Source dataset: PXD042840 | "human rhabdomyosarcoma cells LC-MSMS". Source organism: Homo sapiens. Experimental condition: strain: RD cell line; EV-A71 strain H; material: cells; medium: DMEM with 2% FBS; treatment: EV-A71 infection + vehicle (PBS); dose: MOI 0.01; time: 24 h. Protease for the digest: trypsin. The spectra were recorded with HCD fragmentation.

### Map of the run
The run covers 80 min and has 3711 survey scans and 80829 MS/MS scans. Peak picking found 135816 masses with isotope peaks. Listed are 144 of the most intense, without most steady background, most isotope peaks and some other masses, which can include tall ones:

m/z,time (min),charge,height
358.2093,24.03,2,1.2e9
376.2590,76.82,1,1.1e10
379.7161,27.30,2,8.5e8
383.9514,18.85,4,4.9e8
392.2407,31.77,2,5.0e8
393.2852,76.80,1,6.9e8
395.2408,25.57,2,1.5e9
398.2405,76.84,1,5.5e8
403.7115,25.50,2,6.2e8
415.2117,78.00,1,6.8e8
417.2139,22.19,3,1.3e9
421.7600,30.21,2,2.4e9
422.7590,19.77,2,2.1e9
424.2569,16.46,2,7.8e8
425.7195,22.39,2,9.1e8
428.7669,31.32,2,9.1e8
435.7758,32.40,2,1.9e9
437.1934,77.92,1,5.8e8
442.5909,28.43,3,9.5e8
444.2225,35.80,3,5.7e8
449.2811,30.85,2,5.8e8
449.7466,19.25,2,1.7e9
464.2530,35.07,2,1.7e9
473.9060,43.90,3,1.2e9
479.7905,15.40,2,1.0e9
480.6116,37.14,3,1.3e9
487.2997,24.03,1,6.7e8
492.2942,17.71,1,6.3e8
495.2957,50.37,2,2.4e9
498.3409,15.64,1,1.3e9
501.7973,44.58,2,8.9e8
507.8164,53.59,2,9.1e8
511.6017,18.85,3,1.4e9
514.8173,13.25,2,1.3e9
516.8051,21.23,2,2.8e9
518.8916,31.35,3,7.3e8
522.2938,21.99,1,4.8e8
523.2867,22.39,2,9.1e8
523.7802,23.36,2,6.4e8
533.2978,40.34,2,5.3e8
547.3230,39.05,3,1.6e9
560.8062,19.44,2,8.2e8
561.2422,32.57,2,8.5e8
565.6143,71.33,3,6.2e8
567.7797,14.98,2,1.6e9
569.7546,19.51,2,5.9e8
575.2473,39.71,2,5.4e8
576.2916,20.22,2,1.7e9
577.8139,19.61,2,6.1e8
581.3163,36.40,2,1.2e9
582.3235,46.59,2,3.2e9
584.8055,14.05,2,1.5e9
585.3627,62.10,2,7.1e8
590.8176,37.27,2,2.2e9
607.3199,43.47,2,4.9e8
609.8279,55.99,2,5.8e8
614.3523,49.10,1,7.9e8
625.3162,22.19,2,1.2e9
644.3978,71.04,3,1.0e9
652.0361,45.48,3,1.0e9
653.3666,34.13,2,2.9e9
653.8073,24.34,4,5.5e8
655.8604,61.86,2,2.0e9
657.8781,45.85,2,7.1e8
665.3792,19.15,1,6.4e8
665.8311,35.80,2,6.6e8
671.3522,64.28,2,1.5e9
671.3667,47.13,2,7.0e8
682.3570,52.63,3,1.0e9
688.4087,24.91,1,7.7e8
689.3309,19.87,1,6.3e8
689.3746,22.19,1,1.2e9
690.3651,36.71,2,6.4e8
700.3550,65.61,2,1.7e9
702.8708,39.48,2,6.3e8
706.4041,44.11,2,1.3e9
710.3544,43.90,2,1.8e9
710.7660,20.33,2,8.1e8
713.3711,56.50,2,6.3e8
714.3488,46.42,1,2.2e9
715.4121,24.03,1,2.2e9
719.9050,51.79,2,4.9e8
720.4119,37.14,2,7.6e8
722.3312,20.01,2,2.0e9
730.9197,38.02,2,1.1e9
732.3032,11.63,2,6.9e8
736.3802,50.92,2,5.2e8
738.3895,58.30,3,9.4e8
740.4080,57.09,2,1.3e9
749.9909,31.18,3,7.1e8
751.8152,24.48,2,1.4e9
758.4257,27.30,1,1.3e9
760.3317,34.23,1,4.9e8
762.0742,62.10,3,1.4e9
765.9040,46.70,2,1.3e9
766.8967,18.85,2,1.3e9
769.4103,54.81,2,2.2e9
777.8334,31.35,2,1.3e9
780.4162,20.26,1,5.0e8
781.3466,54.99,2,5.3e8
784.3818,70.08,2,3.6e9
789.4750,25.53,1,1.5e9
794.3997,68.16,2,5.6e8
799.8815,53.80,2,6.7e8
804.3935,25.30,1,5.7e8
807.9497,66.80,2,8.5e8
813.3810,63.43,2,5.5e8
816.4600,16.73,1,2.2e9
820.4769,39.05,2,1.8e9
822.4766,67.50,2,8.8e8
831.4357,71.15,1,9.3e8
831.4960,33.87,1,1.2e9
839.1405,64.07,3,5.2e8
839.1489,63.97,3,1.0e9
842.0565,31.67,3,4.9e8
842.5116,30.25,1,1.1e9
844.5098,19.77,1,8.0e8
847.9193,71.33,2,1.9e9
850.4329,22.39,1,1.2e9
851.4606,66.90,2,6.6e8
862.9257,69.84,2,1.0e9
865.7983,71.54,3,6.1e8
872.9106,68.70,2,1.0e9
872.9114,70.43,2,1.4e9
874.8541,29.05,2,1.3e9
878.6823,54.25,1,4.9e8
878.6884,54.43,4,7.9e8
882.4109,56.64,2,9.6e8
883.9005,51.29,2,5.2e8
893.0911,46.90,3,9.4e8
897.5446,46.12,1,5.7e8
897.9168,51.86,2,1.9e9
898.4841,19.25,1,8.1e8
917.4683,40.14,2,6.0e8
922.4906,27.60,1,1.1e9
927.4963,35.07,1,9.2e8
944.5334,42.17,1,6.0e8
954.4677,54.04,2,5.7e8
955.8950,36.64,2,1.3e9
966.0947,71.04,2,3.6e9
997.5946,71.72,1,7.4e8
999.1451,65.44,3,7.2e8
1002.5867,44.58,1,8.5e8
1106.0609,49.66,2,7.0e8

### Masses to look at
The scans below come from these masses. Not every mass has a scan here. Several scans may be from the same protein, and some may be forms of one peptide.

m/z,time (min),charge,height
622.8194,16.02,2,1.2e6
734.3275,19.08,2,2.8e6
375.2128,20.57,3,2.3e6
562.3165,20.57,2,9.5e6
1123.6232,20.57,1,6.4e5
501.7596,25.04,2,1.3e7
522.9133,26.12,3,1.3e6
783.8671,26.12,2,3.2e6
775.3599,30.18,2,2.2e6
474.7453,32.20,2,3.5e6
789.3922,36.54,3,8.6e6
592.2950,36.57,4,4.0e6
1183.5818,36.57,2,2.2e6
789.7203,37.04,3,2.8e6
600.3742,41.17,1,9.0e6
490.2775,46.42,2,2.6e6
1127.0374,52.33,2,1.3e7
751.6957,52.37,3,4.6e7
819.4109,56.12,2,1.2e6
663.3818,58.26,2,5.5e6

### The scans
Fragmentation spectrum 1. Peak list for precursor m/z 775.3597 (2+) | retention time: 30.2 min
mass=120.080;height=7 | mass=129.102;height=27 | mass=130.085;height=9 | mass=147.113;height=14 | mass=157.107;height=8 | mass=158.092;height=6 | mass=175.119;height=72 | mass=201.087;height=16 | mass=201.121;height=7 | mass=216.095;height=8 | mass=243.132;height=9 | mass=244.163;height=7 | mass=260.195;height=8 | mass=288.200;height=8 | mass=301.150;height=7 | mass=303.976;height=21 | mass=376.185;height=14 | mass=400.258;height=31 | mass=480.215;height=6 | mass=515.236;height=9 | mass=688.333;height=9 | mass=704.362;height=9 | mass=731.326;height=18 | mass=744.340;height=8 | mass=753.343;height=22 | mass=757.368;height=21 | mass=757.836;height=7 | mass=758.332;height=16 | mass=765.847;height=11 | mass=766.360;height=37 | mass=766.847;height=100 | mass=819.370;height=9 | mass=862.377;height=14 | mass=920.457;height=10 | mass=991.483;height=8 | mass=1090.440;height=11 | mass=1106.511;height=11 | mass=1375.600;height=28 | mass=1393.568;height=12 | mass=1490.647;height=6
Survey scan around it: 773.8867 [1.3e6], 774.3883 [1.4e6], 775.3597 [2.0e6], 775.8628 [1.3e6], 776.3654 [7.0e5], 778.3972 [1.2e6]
Best hit: REGTGTEMPMIGDR - 90%
From: Peptidyl-prolyl cis-trans isomerase FKBP4 (FKBP4, Q02790)
Labelled peaks: 157.11 [y1-H2O], 158.09 [y1-NH3], 175.12 [y1], 480.22 [b9++], 688.33 [y6], 731.33 [b7], 766.36 [precursor-H2O++], 766.85 [precursor-NH3++], 819.37 [y7], 862.38 [b8], 1106.51 [y10], 1375.60 [b13]

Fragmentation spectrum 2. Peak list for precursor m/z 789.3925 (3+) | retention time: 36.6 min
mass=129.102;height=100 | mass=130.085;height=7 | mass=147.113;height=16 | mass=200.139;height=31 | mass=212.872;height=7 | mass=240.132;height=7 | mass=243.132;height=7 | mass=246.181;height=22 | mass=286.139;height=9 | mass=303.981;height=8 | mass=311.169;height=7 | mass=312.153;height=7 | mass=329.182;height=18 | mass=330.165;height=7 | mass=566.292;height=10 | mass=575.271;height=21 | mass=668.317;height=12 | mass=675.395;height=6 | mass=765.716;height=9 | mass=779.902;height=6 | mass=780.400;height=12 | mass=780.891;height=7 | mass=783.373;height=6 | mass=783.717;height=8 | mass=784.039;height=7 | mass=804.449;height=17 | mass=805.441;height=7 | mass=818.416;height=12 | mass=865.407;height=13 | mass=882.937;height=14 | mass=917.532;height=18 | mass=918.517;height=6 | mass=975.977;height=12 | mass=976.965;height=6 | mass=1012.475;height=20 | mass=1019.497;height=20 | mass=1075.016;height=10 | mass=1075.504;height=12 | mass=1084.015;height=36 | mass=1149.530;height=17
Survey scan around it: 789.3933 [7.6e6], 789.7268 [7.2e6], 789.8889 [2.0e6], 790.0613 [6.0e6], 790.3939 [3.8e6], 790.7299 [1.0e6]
Best hit: AKESWEMNSEEKLEQSTIVK - 99%
From: Peptidyl-prolyl cis-trans isomerase FKBP4 (FKBP4, Q02790)
Labelled peaks: 129.10 [y1-H2O], 130.09 [y1-NH3], 147.11 [y1], 200.14 [b2], 243.13 [internal LE], 246.18 [y2], 311.17 [b3-H2O], 312.15 [b3-NH3], 329.18 [b3], 783.72 [precursor-NH3+++], 804.45 [y7], 818.42 [y14++], 882.94 [y15++], 917.53 [y8], 975.98 [y16++], 1019.50 [y17++], 1075.02 [y18-H2O++], 1075.50 [y18-NH3++], 1084.02 [y18++]

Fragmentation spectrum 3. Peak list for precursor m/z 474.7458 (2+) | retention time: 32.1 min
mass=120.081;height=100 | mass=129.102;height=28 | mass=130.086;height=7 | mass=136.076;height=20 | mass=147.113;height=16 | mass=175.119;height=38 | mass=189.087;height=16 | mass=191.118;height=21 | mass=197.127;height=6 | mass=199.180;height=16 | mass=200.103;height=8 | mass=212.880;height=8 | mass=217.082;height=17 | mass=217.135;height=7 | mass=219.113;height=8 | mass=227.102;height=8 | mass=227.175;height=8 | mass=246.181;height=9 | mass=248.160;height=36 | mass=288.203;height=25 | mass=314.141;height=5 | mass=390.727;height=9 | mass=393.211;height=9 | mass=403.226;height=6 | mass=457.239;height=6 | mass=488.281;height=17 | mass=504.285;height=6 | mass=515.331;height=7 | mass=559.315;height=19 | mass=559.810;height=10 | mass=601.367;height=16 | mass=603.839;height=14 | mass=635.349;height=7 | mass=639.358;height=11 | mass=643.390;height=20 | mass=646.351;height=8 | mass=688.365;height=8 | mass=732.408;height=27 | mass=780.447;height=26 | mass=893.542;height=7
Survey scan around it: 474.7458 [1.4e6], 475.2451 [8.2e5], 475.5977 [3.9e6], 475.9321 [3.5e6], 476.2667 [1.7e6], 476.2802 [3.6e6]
Best hit: SEMIEAIR - 75%; DTMLQ[Deamidated]ALR - 15%
The fragments do not clearly separate these candidates.
Labelled peaks for the first candidate: 175.12 [y1], 189.09 [a2], 217.08 [b2], 288.20 [y2], 488.28 [y4], 601.37 [y5], 732.41 [y6]

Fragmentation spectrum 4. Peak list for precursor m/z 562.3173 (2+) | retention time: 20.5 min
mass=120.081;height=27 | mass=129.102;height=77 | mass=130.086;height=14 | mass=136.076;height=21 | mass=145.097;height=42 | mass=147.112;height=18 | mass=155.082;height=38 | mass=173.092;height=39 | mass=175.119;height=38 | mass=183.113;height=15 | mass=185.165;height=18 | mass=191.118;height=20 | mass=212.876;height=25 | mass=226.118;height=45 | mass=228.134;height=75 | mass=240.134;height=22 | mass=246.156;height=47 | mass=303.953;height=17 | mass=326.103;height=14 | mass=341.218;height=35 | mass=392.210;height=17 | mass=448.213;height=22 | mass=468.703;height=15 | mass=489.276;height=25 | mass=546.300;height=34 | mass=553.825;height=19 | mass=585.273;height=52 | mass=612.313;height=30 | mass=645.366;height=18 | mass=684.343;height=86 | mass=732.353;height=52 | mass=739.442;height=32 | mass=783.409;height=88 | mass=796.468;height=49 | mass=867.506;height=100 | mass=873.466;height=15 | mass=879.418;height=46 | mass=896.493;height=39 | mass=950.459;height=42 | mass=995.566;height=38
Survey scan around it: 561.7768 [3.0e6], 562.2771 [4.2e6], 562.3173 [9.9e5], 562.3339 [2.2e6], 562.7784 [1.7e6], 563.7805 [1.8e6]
Best hit: GAVIVVSHDAR - 98%
From: ATP-binding cassette sub-family F member 1 (ABCF1, Q8NE71)
Labelled peaks: 175.12 [y1], 228.13 [b3], 246.16 [y2], 341.22 [b4], 392.21 [y7++], 489.28 [y9-H2O++], 585.27 [y5], 684.34 [y6], 783.41 [y7], 896.49 [y8], 995.57 [y9]

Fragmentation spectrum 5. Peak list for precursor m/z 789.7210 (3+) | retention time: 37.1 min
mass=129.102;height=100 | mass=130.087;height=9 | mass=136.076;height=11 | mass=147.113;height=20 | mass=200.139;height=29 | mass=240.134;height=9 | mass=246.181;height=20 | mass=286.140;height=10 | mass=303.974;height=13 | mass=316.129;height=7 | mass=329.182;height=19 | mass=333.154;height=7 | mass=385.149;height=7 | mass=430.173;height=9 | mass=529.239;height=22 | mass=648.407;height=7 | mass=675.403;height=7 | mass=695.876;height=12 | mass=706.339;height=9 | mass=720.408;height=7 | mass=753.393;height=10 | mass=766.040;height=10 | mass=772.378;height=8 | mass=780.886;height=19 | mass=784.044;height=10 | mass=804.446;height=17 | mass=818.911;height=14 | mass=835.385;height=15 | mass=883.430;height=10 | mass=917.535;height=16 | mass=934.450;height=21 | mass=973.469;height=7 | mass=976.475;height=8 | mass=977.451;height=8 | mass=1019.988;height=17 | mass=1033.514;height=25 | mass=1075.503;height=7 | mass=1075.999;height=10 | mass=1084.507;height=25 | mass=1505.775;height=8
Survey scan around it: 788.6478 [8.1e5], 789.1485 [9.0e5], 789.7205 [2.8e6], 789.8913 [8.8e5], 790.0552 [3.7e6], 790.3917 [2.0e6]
Against scan 2, this peptide measures about 0.99 Da heavier. Shared peaks include scan 2's b2, b3, y1, y2, y7 and y8. Shifted by that mass, divided by the ion's charge: that scan's y14++ to 818.91, y15++ to 883.43, y16++ to 976.48, y17++ to 1019.99, y18++ to 1084.51.
Best hit: AKESWEMN[Deamidated]SEEKLEQSTIVK - 98%
From: Peptidyl-prolyl cis-trans isomerase FKBP4 (FKBP4, Q02790)
Labelled peaks: 129.10 [y1-H2O], 130.09 [y1-NH3], 147.11 [y1], 200.14 [b2], 246.18 [y2], 316.13 [internal WE], 329.18 [b3], 675.40 [y6], 695.88 [y12++], 753.39 [y13++], 766.04 [y19+++], 784.04 [precursor-NH3+++], 804.45 [y7], 818.91 [y14++], 883.43 [y15++], 917.54 [y8], 976.48 [y16++], 1019.99 [y17++], 1075.50 [y18-H2O++], 1076.00 [y18-NH3++], 1084.51 [y18++], 1505.78 [y13]

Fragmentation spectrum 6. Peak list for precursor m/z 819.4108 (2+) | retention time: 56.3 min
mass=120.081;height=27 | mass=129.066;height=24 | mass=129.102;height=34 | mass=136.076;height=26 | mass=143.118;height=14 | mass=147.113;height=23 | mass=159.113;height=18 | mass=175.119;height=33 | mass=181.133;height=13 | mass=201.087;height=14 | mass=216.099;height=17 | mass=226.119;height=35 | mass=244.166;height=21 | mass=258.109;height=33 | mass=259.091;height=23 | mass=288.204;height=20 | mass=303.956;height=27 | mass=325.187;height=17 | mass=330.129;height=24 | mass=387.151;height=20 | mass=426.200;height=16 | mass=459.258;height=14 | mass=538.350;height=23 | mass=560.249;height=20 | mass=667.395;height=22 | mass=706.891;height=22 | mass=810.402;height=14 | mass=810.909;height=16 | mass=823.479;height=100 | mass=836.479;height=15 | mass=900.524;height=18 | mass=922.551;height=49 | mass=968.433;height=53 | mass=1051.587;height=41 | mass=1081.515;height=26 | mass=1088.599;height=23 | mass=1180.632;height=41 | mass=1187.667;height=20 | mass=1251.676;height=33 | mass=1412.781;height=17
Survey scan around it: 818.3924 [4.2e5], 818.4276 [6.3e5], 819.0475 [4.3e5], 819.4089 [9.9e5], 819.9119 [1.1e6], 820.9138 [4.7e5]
Best hit: AGSVELLGAMAYC[Carbamidomethyl]APK - 90%
From: Stalled ribosome sensor GCN1 (GCN1, Q92616)
Labelled peaks: 129.07 [b2], 129.10 [y1-H2O], 136.08 [imm. Y], 147.11 [y1], 216.10 [b3], 244.17 [y2], 426.20 [b5-H2O], 810.40 [precursor-H2O++], 810.91 [precursor-H2O++ isotope], 968.43 [y9], 1081.52 [y10]

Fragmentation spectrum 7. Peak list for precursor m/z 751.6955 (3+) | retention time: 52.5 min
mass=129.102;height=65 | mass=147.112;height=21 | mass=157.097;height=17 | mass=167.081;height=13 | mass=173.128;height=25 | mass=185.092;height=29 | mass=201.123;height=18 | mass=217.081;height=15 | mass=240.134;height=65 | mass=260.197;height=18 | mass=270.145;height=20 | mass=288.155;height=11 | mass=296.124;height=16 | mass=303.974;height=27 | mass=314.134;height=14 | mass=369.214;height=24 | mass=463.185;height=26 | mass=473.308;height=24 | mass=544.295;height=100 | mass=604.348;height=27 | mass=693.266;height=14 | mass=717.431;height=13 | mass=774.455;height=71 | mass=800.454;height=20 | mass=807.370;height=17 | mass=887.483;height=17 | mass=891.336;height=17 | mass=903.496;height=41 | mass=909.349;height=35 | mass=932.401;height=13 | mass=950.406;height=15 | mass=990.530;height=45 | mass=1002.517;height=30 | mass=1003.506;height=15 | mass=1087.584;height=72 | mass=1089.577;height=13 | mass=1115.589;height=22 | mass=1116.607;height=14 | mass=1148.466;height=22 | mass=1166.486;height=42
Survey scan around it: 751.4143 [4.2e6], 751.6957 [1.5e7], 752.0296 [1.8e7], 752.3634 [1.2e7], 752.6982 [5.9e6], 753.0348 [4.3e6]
Best hit: EKPSYDTETDPSEGLMNVLK - 99%
From: Calcyclin-binding protein (CACYBP, Q9HB71)
Labelled peaks: 129.10 [y1-H2O], 147.11 [y1], 157.10 [internal PS-CO], 167.08 [internal PS-H2O], 185.09 [internal PS], 217.08 [internal DT], 240.13 [b2-H2O], 260.20 [y2], 296.12 [internal TDP-H2O], 314.13 [internal TDP], 463.19 [internal PSYD], 473.31 [y4], 544.30 [y10++], 604.35 [y5], 717.43 [y6], 774.46 [y7], 903.50 [y8], 932.40 [b8-H2O], 950.41 [b8], 990.53 [y9], 1087.58 [y10], 1148.47 [b10-H2O], 1166.49 [b10]
Probably mixed in: SISVIDSPGILSGEK, 2+, precursor 751.41. Ions: 201.12 [b2], 288.16 [b3], 800.45 [y8], 887.48 [y9], 1002.52 [y10], 1115.59 [y11]

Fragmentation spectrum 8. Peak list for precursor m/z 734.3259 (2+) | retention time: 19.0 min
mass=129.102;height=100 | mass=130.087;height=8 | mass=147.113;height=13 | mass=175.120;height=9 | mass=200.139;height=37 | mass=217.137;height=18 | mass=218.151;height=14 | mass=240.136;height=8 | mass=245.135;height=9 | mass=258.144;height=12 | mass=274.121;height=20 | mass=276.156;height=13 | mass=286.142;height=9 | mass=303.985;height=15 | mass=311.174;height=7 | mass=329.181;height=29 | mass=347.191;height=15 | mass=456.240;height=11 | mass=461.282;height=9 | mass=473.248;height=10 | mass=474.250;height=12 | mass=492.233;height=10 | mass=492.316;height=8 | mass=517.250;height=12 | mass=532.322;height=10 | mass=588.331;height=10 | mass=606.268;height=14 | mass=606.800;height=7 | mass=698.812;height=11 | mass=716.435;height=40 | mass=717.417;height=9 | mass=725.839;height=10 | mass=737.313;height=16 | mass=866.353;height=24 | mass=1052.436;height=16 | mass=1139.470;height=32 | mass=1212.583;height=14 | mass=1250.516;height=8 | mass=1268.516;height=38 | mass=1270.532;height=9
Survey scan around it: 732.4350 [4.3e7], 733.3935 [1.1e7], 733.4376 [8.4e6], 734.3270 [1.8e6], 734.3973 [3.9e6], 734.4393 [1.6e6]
Against scan 2, this peptide measures about 898.52 Da lighter. The peaks in common include scan 2's b2, b3 and y1.
Best hit: AKESWEMNSEEK - 99%
From: Peptidyl-prolyl cis-trans isomerase FKBP4 (FKBP4, Q02790)
Labelled peaks: 129.10 [y1-H2O], 130.09 [y1-NH3], 147.11 [y1], 200.14 [b2], 258.14 [y2-H2O], 274.12 [internal SW], 276.16 [y2], 311.17 [b3-H2O], 329.18 [b3], 492.23 [y4], 606.27 [y5], 698.81 [y11++], 737.31 [y6], 866.35 [y7], 1052.44 [y8], 1139.47 [y9], 1250.52 [y10-H2O], 1268.52 [y10]

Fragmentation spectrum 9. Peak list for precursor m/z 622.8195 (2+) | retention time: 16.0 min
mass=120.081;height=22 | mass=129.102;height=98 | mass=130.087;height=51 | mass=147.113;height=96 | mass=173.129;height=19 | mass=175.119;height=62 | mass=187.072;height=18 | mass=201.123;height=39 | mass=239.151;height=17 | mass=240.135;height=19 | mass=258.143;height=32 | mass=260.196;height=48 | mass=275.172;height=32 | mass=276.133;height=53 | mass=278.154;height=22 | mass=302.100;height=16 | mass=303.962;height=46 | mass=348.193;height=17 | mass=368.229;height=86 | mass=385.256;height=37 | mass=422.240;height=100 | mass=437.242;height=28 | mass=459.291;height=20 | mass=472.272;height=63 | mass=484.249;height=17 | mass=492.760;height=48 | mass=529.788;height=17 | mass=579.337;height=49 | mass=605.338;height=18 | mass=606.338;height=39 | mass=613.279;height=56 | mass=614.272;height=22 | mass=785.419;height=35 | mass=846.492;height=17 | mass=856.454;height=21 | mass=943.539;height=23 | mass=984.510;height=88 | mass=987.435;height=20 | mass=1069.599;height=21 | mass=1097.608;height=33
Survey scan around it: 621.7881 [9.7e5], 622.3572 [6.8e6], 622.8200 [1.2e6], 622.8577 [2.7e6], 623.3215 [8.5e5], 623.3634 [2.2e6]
Best hit: ADDPYAHLSKK - 90%
From: ATP-binding cassette sub-family F member 1 (ABCF1, Q8NE71)
Labelled peaks: 129.10 [y1-H2O], 130.09 [y1-NH3], 147.11 [y1], 187.07 [b2], 302.10 [b3], 472.27 [y8++], 529.79 [y9++], 846.49 [y7], 943.54 [y8]
Probably mixed in: RKEEIEAQIK, 2+, precursor 622.36. Ions: 260.20 [y2], 459.29 [y4], 785.42 [b6], 856.45 [b7], 984.51 [b8]

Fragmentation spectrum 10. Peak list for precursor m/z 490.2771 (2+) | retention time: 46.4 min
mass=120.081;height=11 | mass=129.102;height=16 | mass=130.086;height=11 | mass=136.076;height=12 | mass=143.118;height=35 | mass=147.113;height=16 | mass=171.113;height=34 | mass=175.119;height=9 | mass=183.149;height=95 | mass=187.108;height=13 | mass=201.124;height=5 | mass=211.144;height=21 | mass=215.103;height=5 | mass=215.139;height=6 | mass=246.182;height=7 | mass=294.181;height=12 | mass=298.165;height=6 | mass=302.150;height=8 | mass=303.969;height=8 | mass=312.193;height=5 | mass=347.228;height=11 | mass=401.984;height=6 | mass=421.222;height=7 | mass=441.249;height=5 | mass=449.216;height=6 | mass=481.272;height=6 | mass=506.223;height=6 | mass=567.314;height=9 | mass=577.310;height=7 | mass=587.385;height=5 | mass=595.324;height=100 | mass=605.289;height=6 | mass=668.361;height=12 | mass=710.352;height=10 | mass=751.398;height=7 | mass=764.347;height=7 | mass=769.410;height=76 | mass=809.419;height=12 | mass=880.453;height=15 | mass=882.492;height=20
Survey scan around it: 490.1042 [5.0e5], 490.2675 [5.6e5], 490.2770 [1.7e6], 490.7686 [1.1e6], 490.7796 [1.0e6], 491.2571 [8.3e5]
Best hit: PITTGYTVK - 99%
From: Calcyclin-binding protein (CACYBP, Q9HB71)
Labelled peaks: 129.10 [y1-H2O], 130.09 [y1-NH3], 136.08 [imm. Y], 147.11 [y1], 183.15 [a2], 201.12 [internal TV], 211.14 [b2], 215.14 [internal IT], 246.18 [y2], 294.18 [b3-H2O], 312.19 [b3], 347.23 [y3], 481.27 [precursor-H2O++], 567.31 [y5], 668.36 [y6], 751.40 [y7-H2O], 769.41 [y7], 882.49 [y8]

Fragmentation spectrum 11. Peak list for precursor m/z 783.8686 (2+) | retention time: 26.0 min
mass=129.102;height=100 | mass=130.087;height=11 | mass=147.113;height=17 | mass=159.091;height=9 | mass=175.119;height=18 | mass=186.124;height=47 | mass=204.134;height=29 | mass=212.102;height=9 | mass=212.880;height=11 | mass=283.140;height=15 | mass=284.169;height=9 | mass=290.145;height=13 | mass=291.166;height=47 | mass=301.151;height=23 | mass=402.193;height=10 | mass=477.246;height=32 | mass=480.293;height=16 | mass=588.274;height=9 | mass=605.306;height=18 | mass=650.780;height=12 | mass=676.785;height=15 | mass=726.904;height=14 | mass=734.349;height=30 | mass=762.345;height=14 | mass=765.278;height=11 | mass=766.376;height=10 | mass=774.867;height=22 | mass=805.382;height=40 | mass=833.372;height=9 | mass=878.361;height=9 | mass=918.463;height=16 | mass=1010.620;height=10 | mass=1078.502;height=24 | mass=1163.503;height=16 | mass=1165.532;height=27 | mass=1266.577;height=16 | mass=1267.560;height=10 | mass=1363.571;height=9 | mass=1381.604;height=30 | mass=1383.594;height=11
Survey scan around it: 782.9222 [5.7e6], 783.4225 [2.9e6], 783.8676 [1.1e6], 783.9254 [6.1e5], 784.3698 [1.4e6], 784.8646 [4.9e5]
Best hit: GKDTSC[Carbamidomethyl]LAEQWSGK - 99%
From: Protein canopy homolog 3 (CNPY3, Q9BT09)
Labelled peaks: 129.10 [y1-H2O], 130.09 [y1-NH3], 147.11 [y1], 159.09 [imm. W], 186.12 [b2], 204.13 [y2], 283.14 [b3-H2O], 291.17 [y3], 301.15 [b3], 477.25 [y4], 588.27 [y5-NH3], 605.31 [y5], 734.35 [y6], 762.35 [b7], 774.87 [precursor-H2O++], 805.38 [y7], 918.46 [y8], 1078.50 [y9], 1165.53 [y10], 1266.58 [y11], 1381.60 [y12]

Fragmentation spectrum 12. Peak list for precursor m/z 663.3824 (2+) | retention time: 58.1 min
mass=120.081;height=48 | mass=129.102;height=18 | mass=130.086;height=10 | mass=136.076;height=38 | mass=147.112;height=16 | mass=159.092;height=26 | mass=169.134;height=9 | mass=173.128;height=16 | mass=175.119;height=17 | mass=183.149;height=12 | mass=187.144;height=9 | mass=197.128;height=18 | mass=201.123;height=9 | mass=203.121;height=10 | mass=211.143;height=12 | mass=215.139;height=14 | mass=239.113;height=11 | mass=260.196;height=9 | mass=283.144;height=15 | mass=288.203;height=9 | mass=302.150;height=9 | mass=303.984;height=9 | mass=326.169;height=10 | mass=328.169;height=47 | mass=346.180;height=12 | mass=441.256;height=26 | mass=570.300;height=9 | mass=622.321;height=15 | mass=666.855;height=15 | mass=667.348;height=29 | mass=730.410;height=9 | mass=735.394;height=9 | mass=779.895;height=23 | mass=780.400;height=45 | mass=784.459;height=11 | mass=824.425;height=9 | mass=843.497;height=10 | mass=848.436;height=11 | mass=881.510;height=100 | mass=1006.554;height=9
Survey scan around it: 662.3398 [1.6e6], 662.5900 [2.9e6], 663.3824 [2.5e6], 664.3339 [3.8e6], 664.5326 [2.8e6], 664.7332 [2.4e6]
Best hit: LTMVPPNIAELK - 99%
From: Ras suppressor protein 1 (RSU1, Q15404)
Labelled peaks: 129.10 [y1-H2O], 130.09 [y1-NH3], 147.11 [y1], 187.14 [a2], 197.13 [b2-H2O], 215.14 [b2], 260.20 [y2], 328.17 [b3-H2O], 346.18 [b3], 441.26 [y8++], 622.32 [internal PPNIAE], 735.39 [b7-H2O], 784.46 [y7], 881.51 [y8]

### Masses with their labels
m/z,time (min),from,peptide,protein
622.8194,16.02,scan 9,ADDPYAHLSKK,ABCF1
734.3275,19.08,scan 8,AKESWEMNSEEK,FKBP4
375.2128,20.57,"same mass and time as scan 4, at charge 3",GAVIVVSHDAR,ABCF1
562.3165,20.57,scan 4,GAVIVVSHDAR,ABCF1
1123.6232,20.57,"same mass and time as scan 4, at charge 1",GAVIVVSHDAR,ABCF1
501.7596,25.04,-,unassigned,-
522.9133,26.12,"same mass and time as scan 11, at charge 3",GKDTSC[Carbamidomethyl]LAEQWSGK,CNPY3
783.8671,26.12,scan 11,GKDTSC[Carbamidomethyl]LAEQWSGK,CNPY3
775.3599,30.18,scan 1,REGTGTEMPMIGDR,FKBP4
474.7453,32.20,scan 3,SEMIEAIR (uncertain),-
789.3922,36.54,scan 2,AKESWEMNSEEKLEQSTIVK,FKBP4
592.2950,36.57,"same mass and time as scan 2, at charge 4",AKESWEMNSEEKLEQSTIVK,FKBP4
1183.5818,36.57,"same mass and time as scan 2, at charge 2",AKESWEMNSEEKLEQSTIVK,FKBP4
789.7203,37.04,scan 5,AKESWEMN[Deamidated]SEEKLEQSTIVK,FKBP4
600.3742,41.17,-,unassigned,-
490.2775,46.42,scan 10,PITTGYTVK,CACYBP
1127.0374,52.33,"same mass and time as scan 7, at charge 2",EKPSYDTETDPSEGLMNVLK,CACYBP
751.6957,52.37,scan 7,EKPSYDTETDPSEGLMNVLK,CACYBP
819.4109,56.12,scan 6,AGSVELLGAMAYC[Carbamidomethyl]APK,GCN1
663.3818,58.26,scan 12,LTMVPPNIAELK,RSU1

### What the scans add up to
- Scans 1, 2, 5 and 8: 3 peptides of Peptidyl-prolyl cis-trans isomerase FKBP4 (FKBP4, Q02790). These scans cover residues 39-52 and 255-274 of its 459 residues.
- Scans 4 and 9: 2 peptides of ATP-binding cassette sub-family F member 1 (ABCF1, Q8NE71). These scans cover residues 246-256 and 790-800 of its 845 residues.
- Scans 7 and 10: 2 peptides of Calcyclin-binding protein (CACYBP, Q9HB71). These scans cover residues 66-74 and 177-196 of its 228 residues.